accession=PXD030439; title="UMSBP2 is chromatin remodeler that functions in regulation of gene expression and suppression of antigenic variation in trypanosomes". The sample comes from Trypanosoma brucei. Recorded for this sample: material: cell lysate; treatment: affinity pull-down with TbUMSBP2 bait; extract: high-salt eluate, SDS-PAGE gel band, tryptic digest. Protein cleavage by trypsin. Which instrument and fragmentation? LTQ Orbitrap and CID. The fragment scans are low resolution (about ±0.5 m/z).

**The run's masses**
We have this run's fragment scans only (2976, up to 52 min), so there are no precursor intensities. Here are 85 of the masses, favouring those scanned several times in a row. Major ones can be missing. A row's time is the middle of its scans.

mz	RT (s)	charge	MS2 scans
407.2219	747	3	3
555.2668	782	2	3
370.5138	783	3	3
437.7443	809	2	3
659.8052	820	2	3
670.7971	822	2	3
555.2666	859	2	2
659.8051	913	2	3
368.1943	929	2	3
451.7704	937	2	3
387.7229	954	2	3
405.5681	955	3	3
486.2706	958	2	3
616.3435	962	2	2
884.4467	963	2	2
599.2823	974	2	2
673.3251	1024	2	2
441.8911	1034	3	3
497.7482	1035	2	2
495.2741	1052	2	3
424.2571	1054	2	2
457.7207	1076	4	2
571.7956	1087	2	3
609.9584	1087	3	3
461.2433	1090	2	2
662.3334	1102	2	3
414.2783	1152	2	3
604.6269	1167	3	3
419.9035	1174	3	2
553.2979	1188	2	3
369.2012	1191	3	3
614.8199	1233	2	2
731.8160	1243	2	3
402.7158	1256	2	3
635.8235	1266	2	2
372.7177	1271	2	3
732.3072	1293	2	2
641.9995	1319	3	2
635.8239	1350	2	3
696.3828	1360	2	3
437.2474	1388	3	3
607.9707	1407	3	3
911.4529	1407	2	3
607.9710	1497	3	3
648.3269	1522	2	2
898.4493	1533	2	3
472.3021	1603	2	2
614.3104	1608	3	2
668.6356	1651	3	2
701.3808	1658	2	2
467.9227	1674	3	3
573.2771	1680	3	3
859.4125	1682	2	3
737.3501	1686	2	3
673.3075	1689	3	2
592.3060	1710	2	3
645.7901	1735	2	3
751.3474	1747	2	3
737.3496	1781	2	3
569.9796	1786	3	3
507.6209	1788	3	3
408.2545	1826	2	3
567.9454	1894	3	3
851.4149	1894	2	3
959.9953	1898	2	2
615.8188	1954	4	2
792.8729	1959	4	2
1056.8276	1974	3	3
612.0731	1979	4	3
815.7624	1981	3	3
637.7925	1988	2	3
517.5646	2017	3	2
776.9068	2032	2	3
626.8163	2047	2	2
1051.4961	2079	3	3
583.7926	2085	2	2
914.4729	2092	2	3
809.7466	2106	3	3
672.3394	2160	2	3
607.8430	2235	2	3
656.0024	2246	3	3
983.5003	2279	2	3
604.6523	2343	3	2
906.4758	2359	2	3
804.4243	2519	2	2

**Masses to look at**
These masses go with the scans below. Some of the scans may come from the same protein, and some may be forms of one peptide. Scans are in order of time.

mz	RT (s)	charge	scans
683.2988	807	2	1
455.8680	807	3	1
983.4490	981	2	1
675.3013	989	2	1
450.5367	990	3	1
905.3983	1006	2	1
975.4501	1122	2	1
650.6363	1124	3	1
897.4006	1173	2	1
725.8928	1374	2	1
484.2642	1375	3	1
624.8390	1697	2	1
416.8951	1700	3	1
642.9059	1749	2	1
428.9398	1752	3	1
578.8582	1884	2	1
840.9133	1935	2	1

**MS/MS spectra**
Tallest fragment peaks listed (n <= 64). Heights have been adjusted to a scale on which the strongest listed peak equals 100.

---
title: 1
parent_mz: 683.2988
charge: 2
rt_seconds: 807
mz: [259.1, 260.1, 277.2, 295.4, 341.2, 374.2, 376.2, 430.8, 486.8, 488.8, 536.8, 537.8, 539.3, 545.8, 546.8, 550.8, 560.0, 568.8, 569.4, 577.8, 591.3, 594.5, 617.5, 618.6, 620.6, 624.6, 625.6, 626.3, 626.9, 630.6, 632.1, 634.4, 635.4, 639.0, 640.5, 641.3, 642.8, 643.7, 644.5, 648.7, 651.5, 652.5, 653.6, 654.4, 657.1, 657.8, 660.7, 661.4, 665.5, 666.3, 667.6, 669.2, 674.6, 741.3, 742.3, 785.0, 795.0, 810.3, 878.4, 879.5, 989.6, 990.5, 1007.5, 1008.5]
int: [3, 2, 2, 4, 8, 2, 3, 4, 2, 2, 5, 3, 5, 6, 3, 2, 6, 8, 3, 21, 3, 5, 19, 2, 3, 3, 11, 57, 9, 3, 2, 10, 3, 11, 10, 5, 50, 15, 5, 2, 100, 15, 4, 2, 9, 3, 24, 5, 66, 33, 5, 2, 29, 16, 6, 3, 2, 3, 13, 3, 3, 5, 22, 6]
Ranked matches:
1) NPM[Oxidation]EHTTYSNR: 99%
Protein: Stress-induced protein sti1, putative (Tb05.26K5.210, Q57ZX0)
Annotation:
* 341.2 = b3-18
* 376.2 = y3
* 539.3 = y4
* 577.8 = y9^2
* 617.5 = y10-18^2
* 626.3 = y10^2
* 640.5 = y5
* 641.3 = y5 M+1
* 674.6 = parent-18^2
* 741.3 = y6
* 742.3 = y6 M+1
* 810.3 = b7-17
* 878.4 = y7
* 879.5 = y7 M+1
* 989.6 = y8-18
* 1007.5 = y8
* 1008.5 = y8 M+1

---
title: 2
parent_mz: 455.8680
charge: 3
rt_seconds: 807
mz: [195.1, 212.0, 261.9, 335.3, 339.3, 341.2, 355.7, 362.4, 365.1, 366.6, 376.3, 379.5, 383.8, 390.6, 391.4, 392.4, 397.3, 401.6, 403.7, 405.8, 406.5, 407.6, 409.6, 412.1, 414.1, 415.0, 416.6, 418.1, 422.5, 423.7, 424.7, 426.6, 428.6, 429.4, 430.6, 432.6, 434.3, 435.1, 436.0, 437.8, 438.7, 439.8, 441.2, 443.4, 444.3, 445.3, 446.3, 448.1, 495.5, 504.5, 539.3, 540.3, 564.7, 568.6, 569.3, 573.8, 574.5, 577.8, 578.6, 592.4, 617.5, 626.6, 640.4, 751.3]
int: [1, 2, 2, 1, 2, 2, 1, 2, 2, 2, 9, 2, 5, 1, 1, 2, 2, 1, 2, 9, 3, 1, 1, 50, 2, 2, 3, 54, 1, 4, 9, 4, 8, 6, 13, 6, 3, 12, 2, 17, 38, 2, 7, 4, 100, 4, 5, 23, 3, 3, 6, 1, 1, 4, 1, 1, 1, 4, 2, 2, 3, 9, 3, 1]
The same neutral mass as scan 1, at another charge and at about the same time. Shared peaks include that scan's y3, y5, y9^2 and y10^2.
Ranked matches:
1) NPM[Oxidation]EHTTYSNR: 90%
Protein: Stress-induced protein sti1, putative (Tb05.26K5.210, Q57ZX0)
Annotation:
* 376.3 = y3
* 418.1 = y10^3
* 430.6 = y7-18^2
* 577.8 = y9^2
* 626.6 = y10^2
* 640.4 = y5

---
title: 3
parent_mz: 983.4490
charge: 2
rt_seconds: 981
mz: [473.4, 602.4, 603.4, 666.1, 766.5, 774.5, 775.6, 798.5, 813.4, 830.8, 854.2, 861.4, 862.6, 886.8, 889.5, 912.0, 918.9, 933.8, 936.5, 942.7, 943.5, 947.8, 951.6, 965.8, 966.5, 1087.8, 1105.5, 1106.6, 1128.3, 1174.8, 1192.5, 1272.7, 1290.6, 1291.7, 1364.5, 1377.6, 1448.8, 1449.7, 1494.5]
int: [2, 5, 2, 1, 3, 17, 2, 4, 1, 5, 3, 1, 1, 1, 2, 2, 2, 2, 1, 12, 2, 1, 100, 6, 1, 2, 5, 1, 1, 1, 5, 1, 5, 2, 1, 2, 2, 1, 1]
Ranked matches:
1) IQEM[Oxidation]ASGQSEDGDEVAKR: 99%
Protein: Stress-induced protein sti1, putative (Tb05.26K5.210, Q57ZX0)
Annotation:
* 473.4 = y4
* 602.4 = y5
* 603.4 = y5 M+1
* 774.5 = y7
* 775.6 = y7 M+1
* 798.5 = y15^2
* 889.5 = y8
* 1105.5 = y10
* 1106.6 = y10 M+1
* 1192.5 = b11
* 1290.6 = y12
* 1291.7 = y12 M+1

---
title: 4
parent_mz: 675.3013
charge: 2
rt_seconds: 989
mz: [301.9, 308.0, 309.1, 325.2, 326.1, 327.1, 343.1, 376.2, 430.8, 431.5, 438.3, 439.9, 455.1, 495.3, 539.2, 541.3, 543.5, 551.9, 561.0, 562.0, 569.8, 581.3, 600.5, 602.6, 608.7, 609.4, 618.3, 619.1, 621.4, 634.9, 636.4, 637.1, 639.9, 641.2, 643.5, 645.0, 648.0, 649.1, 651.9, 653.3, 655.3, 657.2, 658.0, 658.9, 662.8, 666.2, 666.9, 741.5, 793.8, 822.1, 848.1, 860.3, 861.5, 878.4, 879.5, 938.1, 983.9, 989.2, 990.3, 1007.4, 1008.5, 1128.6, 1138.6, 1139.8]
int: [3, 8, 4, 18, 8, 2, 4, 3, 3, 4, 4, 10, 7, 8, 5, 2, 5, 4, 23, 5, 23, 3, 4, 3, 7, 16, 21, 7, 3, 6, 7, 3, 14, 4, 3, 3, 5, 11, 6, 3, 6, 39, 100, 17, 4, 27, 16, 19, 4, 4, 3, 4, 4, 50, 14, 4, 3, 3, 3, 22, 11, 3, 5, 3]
Relative to scan 2, this peptide measures about 15.99 Da lighter. Shared peaks include scan 2's y3. Shifted by that mass, divided by the ion's charge: that scan's y9^2 to 569.8, y10^2 to 618.3.
Ranked matches:
1) NPMEHTTYSNR: 99%
Protein: Stress-induced protein sti1, putative (Tb05.26K5.210, Q57ZX0)
Annotation:
* 325.2 = b3-18
* 343.1 = b3
* 376.2 = y3
* 439.9 = y7^2
* 455.1 = b4-17
* 495.3 = y8-18^2
* 539.2 = y4
* 561.0 = y9-18^2
* 569.8 = y9^2
* 609.4 = b5 or y10-18^2
* 618.3 = y10^2
* 666.2 = parent-18^2
* 741.5 = y6
* 860.3 = y7-18
* 878.4 = y7
* 879.5 = y7 M+1
* 1007.4 = y8
* 1008.5 = y8 M+1
* 1138.6 = y9

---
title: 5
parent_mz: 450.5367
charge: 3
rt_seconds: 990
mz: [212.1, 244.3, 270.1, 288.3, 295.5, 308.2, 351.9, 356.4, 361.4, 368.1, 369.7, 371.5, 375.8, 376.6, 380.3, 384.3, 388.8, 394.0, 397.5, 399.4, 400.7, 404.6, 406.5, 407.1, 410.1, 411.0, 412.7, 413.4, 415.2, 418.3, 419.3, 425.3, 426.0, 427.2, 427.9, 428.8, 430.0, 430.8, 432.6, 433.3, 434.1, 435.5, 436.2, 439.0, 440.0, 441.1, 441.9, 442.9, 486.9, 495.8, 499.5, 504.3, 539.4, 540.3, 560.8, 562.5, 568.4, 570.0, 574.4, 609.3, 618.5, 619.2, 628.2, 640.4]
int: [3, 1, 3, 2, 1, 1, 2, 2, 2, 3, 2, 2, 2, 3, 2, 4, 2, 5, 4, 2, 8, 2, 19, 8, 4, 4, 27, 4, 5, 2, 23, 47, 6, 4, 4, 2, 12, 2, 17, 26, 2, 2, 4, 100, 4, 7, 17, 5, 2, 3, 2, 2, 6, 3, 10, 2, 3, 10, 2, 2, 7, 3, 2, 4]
Compared with scan 2, this peptide measures about 15.99 Da lighter. Recurring here: scan 2's y5. Shifted by that mass, divided by the ion's charge: scan 2's y9^2 to 570.0, y10^3 to 412.7.
Ranked matches:
1) NPMEHTTYSNR: 90%
Protein: Stress-induced protein sti1, putative (Tb05.26K5.210, Q57ZX0)
Annotation:
* 212.1 = b2
* 406.5 = b7^2
* 412.7 = y10^3
* 539.4 = y4
* 560.8 = y9-18^2
* 570.0 = y9^2
* 609.3 = b5
* 640.4 = y5

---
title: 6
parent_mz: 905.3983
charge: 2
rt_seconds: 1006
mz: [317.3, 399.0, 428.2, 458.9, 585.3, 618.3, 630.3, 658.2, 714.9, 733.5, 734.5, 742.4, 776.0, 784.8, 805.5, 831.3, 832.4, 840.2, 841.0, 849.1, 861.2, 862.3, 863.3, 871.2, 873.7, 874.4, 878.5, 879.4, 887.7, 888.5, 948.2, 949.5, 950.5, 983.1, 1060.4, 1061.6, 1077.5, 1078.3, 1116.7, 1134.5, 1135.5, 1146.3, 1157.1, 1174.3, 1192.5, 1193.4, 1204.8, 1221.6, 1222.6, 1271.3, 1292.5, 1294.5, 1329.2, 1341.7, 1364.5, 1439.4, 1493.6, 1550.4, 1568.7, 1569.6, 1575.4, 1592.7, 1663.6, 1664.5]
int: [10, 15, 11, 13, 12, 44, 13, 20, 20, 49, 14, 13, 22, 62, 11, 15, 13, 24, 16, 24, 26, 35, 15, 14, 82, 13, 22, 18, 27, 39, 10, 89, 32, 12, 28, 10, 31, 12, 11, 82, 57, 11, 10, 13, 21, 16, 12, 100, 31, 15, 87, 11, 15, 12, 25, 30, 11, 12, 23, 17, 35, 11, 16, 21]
Relative to scan 3, the neutral mass is about 156.10 Da lighter. The peaks in common include scan 3's b11. Moved by the same mass: that scan's y4 to 317.3 (y3 here), y7 to 618.3 (y6 here), y10 to 949.5 (y9 here), y12 to 1134.5 (y11 here).
Ranked matches:
1) IQEM[Oxidation]ASGQSEDGDEVAK: 99%
Protein: Stress-induced protein sti1, putative (Tb05.26K5.210, Q57ZX0)
Annotation:
* 317.3 = y3
* 428.2 = y4-18
* 618.3 = y6
* 658.2 = b6-18
* 733.5 = y7 or b7
* 784.8 = y15^2
* 849.1 = y16^2
* 861.2 = b8
* 862.3 = y8
* 863.3 = y8 M+1
* 949.5 = y9
* 950.5 = y9 M+1
* 1060.4 = b10-17 or y10-17
* 1077.5 = y10
* 1134.5 = y11
* 1135.5 = y11 M+1
* 1192.5 = b11
* 1193.4 = b11 M+1
* 1221.6 = y12
* 1222.6 = y12 M+1
* 1292.5 = y13
* 1364.5 = b13
* 1439.4 = y14
* 1493.6 = b14
* 1568.7 = y15
* 1569.6 = y15 M+1
* 1592.7 = b15
* 1663.6 = b16

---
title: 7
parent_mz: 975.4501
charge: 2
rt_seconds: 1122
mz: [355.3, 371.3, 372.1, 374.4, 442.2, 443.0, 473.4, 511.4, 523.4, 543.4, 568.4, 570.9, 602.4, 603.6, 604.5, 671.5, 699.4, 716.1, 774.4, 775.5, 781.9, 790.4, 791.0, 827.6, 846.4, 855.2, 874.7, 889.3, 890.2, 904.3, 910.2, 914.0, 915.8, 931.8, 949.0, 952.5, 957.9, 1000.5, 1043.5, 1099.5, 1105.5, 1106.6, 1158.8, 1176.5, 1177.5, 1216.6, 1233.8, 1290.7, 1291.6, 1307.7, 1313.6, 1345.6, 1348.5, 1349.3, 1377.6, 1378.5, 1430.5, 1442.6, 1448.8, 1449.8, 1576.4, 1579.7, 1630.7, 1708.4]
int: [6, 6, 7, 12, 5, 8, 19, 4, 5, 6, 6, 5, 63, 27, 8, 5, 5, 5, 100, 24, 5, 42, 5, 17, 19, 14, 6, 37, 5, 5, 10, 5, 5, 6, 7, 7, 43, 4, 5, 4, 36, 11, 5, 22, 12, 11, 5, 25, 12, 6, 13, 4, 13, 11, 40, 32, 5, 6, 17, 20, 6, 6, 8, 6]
Relative to scan 3, the neutral mass is about 16.00 Da lighter. The peaks in common include that scan's y4, y5, y7, y8, y10 and y12. Moved by the same mass, divided by the ion's charge: scan 3's b11 to 1176.5, y15^2 to 790.4.
Ranked matches:
1) IQEMASGQSEDGDEVAKR: 99%
Protein: Stress-induced protein sti1, putative (Tb05.26K5.210, Q57ZX0)
Annotation:
* 371.3 = b3
* 374.4 = y3
* 473.4 = y4
* 602.4 = y5
* 603.6 = y5 M+1
* 774.4 = y7
* 775.5 = y7 M+1
* 790.4 = y15^2
* 827.6 = b8-18
* 855.2 = y16^2
* 889.3 = y8
* 890.2 = y8 M+1
* 910.2 = y17-18^2
* 1000.5 = y9-18
* 1043.5 = b10-18
* 1105.5 = y10
* 1106.6 = y10 M+1
* 1176.5 = b11
* 1177.5 = b11 M+1
* 1216.6 = y11-17 or b12-17
* 1290.7 = y12
* 1291.6 = y12 M+1
* 1348.5 = b13
* 1377.6 = y13
* 1378.5 = y13 M+1
* 1448.8 = y14
* 1579.7 = y15
* 1630.7 = b16-17

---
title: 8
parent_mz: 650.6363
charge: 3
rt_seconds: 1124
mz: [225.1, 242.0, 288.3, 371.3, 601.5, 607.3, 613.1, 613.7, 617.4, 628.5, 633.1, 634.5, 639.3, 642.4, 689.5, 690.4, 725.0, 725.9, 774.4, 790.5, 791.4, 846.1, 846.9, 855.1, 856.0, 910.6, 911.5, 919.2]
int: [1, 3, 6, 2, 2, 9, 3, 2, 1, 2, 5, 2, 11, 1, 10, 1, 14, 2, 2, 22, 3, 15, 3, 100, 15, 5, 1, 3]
Same neutral mass as scan 7, at another charge and at about the same time. The peaks in common include scan 7's b3, y7, y15^2 and y16^2.
Ranked matches:
1) IQEMASGQSEDGDEVAKR: 90%
Protein: Stress-induced protein sti1, putative (Tb05.26K5.210, Q57ZX0)
Annotation:
* 242.0 = b2
* 371.3 = b3
* 613.1 = y17^3
* 689.5 = y13^2
* 725.0 = y14^2
* 774.4 = y7
* 790.5 = y15^2
* 846.1 = y16-18^2
* 855.1 = y16^2
* 919.2 = y17^2

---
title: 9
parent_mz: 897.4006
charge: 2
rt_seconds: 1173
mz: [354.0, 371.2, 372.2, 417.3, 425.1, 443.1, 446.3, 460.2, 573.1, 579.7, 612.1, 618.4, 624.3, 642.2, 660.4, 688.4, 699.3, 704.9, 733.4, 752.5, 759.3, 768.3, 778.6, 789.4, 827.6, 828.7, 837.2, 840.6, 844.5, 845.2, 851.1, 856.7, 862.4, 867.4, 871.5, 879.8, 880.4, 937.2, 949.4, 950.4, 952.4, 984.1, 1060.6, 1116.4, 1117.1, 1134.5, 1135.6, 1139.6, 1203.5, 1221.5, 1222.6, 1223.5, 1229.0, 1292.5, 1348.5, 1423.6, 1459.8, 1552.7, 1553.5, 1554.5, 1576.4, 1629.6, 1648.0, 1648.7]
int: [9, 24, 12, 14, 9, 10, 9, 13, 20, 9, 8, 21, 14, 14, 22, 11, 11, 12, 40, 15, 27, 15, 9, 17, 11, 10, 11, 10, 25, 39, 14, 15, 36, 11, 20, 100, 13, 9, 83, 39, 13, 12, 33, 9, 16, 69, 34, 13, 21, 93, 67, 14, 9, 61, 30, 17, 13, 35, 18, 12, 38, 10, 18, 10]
Against scan 6, the neutral mass is about 16.00 Da lighter. Shared peaks include that scan's y6, y8, y9, y11, y12 and y13. Shifted by that mass: scan 6's b8 to 845.2, b13 to 1348.5, b15 to 1576.4, y14 to 1423.6, y15 to 1552.7.
Ranked matches:
1) IQEMASGQSEDGDEVAK: 99%
Protein: Stress-induced protein sti1, putative (Tb05.26K5.210, Q57ZX0)
Annotation:
* 354.0 = b3-17
* 371.2 = b3
* 446.3 = y4
* 573.1 = b5
* 618.4 = y6
* 642.2 = b6-18
* 660.4 = b6
* 699.3 = b7-18
* 733.4 = y7
* 845.2 = b8
* 862.4 = y8
* 949.4 = y9
* 950.4 = y9 M+1
* 1116.4 = y11-18
* 1134.5 = y11
* 1135.6 = y11 M+1
* 1203.5 = y12-18
* 1221.5 = y12
* 1222.6 = y12 M+1
* 1292.5 = y13
* 1348.5 = b13
* 1423.6 = y14
* 1552.7 = y15
* 1576.4 = b15
* 1629.6 = b16-18

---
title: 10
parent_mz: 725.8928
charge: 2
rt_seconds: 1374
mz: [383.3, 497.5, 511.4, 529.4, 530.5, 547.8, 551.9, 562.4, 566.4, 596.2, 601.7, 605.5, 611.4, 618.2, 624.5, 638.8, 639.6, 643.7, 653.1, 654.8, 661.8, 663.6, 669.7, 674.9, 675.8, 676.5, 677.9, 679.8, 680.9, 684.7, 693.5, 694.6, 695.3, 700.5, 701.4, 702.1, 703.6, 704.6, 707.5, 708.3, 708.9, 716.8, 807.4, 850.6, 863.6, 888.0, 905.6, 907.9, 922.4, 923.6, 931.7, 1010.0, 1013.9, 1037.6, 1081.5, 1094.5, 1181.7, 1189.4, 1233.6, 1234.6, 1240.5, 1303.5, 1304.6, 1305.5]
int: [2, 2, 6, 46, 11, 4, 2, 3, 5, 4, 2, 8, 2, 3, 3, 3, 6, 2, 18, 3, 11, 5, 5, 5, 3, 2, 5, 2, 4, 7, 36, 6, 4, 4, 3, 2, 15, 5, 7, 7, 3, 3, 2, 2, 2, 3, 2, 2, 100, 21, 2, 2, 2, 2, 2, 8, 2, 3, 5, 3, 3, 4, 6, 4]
Ranked matches:
1) IKDYMRDPTLAK: 98%
Protein: Stress-induced protein sti1, putative (Tb05.26K5.210, Q57ZX0)
Annotation:
* 529.4 = y5
* 530.5 = y5 M+1
* 605.5 = y10^2
* 653.1 = b11^2
* 807.4 = b6
* 922.4 = b7
* 923.6 = b7 M+1
* 1094.5 = y9
* 1233.6 = b10
* 1234.6 = b10 M+1
* 1304.6 = b11
* 1305.5 = b11 M+1

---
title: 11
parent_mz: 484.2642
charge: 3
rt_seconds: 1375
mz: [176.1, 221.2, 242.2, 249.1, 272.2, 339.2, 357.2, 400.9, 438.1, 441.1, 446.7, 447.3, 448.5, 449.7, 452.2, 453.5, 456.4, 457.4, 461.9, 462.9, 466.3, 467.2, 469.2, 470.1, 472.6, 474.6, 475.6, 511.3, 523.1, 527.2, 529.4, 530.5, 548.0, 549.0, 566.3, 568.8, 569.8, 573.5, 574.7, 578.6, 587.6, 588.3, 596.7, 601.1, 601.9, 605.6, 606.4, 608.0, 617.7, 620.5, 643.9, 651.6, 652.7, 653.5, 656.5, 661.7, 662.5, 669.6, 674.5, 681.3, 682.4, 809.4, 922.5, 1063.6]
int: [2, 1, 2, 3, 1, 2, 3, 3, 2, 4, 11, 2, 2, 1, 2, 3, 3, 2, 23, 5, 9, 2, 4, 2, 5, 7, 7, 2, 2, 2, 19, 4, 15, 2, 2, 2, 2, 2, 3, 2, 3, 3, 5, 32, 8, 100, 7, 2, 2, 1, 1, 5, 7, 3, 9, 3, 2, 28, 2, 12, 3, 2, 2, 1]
Same neutral mass as scan 10, in a different charge state and at about the same time. The peaks in common include scan 10's b7, y5 and y10^2.
Ranked matches:
1) IKDYMRDPTLAK: 99%
Protein: Stress-induced protein sti1, putative (Tb05.26K5.210, Q57ZX0)
Annotation:
* 357.2 = b3
* 400.9 = y7^2
* 446.7 = y11^3
* 461.9 = b7^2
* 466.3 = y8^2
* 511.3 = y5-18
* 529.4 = y5
* 530.5 = y5 M+1
* 548.0 = y9^2
* 605.6 = y10^2
* 669.6 = y11^2
* 922.5 = b7

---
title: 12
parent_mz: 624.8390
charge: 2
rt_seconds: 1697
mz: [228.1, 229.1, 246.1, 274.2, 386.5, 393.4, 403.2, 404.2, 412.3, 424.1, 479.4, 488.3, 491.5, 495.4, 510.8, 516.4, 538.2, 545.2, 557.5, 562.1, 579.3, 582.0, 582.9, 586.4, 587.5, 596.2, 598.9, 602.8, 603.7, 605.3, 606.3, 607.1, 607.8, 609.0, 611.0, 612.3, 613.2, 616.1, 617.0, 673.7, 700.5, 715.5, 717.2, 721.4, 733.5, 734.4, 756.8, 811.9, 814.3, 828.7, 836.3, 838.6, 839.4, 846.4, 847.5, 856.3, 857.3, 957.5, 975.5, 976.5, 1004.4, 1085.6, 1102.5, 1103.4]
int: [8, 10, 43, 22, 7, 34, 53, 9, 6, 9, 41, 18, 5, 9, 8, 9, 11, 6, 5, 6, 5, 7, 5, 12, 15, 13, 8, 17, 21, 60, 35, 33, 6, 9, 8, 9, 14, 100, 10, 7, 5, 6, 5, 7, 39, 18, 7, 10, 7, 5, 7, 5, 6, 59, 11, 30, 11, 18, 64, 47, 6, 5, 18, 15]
Ranked matches:
1) C[Carbamidomethyl]IEIKPDFVK: 99%
Protein: Stress-induced protein sti1, putative (Tb05.26K5.210, Q57ZX0)
Annotation:
* 228.1 = y2-18
* 229.1 = y2-17
* 246.1 = y2 or a2
* 274.2 = b2
* 393.4 = y3
* 403.2 = b3
* 404.2 = b3 M+1
* 424.1 = y7^2
* 488.3 = a4 or y8^2
* 516.4 = b4
* 605.3 = y5
* 616.1 = parent-18^2
* 715.5 = y6-18
* 733.5 = y6
* 734.4 = y6 M+1
* 839.4 = b7-17
* 846.4 = y7
* 847.5 = y7 M+1
* 856.3 = b7
* 857.3 = b7 M+1
* 957.5 = y8-18
* 975.5 = y8
* 976.5 = y8 M+1
* 1085.6 = b9-17
* 1102.5 = b9
* 1103.4 = b9 M+1

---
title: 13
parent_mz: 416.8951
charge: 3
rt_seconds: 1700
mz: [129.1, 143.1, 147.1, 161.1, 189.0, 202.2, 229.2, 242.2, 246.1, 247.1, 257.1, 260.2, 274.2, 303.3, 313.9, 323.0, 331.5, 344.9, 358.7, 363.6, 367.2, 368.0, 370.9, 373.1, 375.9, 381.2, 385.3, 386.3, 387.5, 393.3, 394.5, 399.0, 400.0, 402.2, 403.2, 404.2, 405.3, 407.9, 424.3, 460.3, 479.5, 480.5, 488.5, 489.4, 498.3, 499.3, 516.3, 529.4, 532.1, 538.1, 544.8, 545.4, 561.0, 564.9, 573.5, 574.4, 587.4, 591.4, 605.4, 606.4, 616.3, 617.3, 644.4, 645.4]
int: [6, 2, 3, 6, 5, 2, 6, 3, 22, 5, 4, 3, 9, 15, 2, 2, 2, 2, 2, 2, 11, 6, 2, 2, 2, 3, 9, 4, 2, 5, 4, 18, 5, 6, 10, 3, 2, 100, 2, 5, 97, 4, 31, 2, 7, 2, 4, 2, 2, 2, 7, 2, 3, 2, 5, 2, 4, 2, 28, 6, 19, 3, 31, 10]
Same neutral mass as scan 12, at another charge and at about the same time. Recurring here: that scan's b2, b3, b4, y3 and y5.
Ranked matches:
1) C[Carbamidomethyl]IEIKPDFVK: 99%
Protein: Stress-induced protein sti1, putative (Tb05.26K5.210, Q57ZX0)
Annotation:
* 147.1 = y1
* 229.2 = y2-17
* 246.1 = a2 or y2
* 274.2 = b2
* 303.3 = y5^2
* 367.2 = y6^2
* 385.3 = b3-18
* 393.3 = y3
* 403.2 = b3
* 404.2 = b3 M+1
* 479.5 = y8-18^2
* 488.5 = y8^2
* 498.3 = b4-18
* 499.3 = b4-18 M+1
* 516.3 = b4
* 544.8 = y9^2
* 605.4 = y5
* 606.4 = y5 M+1
* 644.4 = b5
* 645.4 = b5 M+1

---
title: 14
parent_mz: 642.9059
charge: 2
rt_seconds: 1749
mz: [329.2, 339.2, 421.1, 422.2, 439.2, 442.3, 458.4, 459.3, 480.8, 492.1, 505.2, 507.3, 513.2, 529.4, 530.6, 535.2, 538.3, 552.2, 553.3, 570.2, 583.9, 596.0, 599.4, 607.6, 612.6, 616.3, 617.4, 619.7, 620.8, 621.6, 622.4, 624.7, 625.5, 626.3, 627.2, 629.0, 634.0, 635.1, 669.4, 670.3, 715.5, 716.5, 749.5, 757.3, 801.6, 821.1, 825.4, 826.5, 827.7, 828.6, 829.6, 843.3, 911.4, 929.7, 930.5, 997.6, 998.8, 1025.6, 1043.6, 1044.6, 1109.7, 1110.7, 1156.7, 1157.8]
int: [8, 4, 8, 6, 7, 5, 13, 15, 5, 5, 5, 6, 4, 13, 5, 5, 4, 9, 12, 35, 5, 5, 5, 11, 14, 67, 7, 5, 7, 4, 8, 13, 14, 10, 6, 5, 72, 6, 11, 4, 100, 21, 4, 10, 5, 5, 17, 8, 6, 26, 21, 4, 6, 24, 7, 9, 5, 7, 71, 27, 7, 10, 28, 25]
Ranked matches:
1) KINTLVSAGIIR: 99%
Protein: Stress-induced protein sti1, putative (Tb05.26K5.210, Q57ZX0)
Annotation:
* 339.2 = b3-17
* 439.2 = b4-18
* 458.4 = y4
* 529.4 = y5
* 553.3 = b5-17
* 570.2 = b5 or y11-18^2
* 599.4 = y6-17
* 616.3 = y6
* 617.4 = y6 M+1
* 634.0 = parent-18^2
* 669.4 = b6
* 670.3 = b6 M+1
* 715.5 = y7
* 716.5 = y7 M+1
* 828.6 = y8
* 929.7 = y9
* 930.5 = y9 M+1
* 997.6 = b10
* 998.8 = b10 M+1
* 1025.6 = y10-18
* 1043.6 = y10
* 1044.6 = y10 M+1
* 1110.7 = b11
* 1156.7 = y11
* 1157.8 = y11 M+1

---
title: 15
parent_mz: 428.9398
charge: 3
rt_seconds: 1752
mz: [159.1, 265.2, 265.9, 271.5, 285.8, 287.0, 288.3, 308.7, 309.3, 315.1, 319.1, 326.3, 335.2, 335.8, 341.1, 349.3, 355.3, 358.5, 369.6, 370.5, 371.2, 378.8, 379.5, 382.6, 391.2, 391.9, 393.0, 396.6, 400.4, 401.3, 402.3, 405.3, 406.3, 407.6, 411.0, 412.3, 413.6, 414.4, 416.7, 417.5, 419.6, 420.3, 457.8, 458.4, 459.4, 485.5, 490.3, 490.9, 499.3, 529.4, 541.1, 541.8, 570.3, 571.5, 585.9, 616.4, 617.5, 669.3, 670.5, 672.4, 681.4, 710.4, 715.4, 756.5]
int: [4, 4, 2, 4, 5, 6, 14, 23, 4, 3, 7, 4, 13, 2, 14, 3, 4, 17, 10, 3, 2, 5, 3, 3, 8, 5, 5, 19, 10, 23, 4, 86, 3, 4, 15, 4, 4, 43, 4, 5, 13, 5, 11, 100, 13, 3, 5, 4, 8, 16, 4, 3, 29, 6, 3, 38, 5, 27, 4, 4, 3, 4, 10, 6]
Same neutral mass as scan 14, at another charge and at about the same time. Shared peaks include scan 14's b6, y4, y5, y6 and y7.
Ranked matches:
1) KINTLVSAGIIR: 99%
Protein: Stress-induced protein sti1, putative (Tb05.26K5.210, Q57ZX0)
Annotation:
* 288.3 = y2
* 308.7 = y6^2
* 335.2 = b6^2
* 358.5 = y7^2
* 378.8 = b7^2
* 401.3 = y3
* 402.3 = y3 M+1
* 405.3 = b8-18^2
* 414.4 = b8^2
* 458.4 = y4
* 459.4 = y4 M+1
* 499.3 = b10^2
* 529.4 = y5
* 616.4 = y6
* 617.5 = y6 M+1
* 669.3 = b6
* 670.5 = b6 M+1
* 715.4 = y7
* 756.5 = b7

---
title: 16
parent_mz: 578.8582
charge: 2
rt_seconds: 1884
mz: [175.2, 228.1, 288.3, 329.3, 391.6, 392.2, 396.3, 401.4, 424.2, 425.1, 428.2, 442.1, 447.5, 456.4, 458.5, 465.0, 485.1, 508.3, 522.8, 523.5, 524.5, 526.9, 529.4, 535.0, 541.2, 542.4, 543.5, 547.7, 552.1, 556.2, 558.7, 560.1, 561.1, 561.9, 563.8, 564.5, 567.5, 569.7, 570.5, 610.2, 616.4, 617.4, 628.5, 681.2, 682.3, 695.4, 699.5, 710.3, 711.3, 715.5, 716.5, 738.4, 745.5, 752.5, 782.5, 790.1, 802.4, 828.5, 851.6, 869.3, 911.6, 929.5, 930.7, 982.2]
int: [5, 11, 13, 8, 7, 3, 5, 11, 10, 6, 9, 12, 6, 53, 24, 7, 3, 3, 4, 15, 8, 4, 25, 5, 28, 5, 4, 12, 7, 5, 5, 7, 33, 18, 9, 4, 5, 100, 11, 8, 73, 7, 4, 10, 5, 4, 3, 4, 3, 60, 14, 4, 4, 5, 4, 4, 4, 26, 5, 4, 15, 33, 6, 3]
Compared with scan 14, this peptide measures about 128.10 Da lighter. The peaks in common include that scan's y4, y5, y6, y7, y8 and y9. Shifted by that mass: that scan's b6 to 541.2 (b5 here).
Ranked matches:
1) INTLVSAGIIR: 99%
Protein: Stress-induced protein sti1, putative (Tb05.26K5.210, Q57ZX0)
Annotation:
* 175.2 = y1
* 228.1 = b2
* 288.3 = y2
* 329.3 = b3
* 401.4 = y3
* 424.2 = b4-18
* 442.1 = b4
* 456.4 = y9-18^2
* 458.5 = y4
* 523.5 = b5-18
* 529.4 = y5
* 541.2 = b5
* 542.4 = b5 M+1
* 569.7 = parent-18^2
* 616.4 = y6
* 617.4 = y6 M+1
* 628.5 = b6
* 699.5 = b7
* 715.5 = y7
* 716.5 = y7 M+1
* 738.4 = b8-18
* 828.5 = y8
* 851.6 = b9-18
* 911.6 = y9-18
* 929.5 = y9
* 930.7 = y9 M+1

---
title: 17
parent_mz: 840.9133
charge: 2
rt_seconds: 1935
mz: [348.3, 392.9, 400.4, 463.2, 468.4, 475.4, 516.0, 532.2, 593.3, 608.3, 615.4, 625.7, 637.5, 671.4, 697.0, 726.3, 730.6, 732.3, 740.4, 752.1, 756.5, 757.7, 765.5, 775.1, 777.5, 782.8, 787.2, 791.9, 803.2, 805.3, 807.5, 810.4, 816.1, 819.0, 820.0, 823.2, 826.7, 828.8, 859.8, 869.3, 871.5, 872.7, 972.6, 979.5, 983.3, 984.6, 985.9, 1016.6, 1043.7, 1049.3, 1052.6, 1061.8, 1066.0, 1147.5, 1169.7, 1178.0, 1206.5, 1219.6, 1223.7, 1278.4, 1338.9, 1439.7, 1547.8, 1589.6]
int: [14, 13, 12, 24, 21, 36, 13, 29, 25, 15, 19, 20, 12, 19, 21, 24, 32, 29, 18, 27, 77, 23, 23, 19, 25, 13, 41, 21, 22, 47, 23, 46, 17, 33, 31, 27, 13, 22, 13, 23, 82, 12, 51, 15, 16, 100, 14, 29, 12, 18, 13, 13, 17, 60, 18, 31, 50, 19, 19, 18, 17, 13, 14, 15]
Ranked matches:
1) FEADAYIDPAIAQEK: 99%
Protein: Stress-induced protein sti1, putative (Tb05.26K5.210, Q57ZX0)
Annotation:
* 348.3 = b3
* 463.2 = b4
* 475.4 = y4
* 756.5 = y7
* 810.4 = b7
* 871.5 = y8
* 984.6 = y9
* 1147.5 = y10
* 1206.5 = b11

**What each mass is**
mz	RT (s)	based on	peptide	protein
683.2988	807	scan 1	NPM[Oxidation]EHTTYSNR	Tb05.26K5.210
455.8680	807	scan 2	NPM[Oxidation]EHTTYSNR	Tb05.26K5.210
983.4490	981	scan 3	IQEM[Oxidation]ASGQSEDGDEVAKR	Tb05.26K5.210
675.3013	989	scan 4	NPMEHTTYSNR	Tb05.26K5.210
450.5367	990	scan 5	NPMEHTTYSNR	Tb05.26K5.210
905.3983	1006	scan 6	IQEM[Oxidation]ASGQSEDGDEVAK	Tb05.26K5.210
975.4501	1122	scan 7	IQEMASGQSEDGDEVAKR	Tb05.26K5.210
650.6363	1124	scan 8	IQEMASGQSEDGDEVAKR	Tb05.26K5.210
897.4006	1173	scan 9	IQEMASGQSEDGDEVAK	Tb05.26K5.210
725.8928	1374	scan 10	IKDYMRDPTLAK	Tb05.26K5.210
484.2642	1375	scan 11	IKDYMRDPTLAK	Tb05.26K5.210
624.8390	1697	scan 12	C[Carbamidomethyl]IEIKPDFVK	Tb05.26K5.210
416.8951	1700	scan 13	C[Carbamidomethyl]IEIKPDFVK	Tb05.26K5.210
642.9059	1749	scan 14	KINTLVSAGIIR	Tb05.26K5.210
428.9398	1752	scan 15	KINTLVSAGIIR	Tb05.26K5.210
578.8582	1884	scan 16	INTLVSAGIIR	Tb05.26K5.210
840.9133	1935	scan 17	FEADAYIDPAIAQEK	Tb05.26K5.210

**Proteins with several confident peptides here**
- Scans 1, 2, 3, 4, 5, 6, 7, 8, 9, 10, 11, 12, 13, 14, 15, 16 and 17: 8 peptides of Stress-induced protein sti1, putative (Tb05.26K5.210, Q57ZX0). These scans cover residues 351-365, 392-402, 422-431, 477-494 and 524-547 of its 550 residues.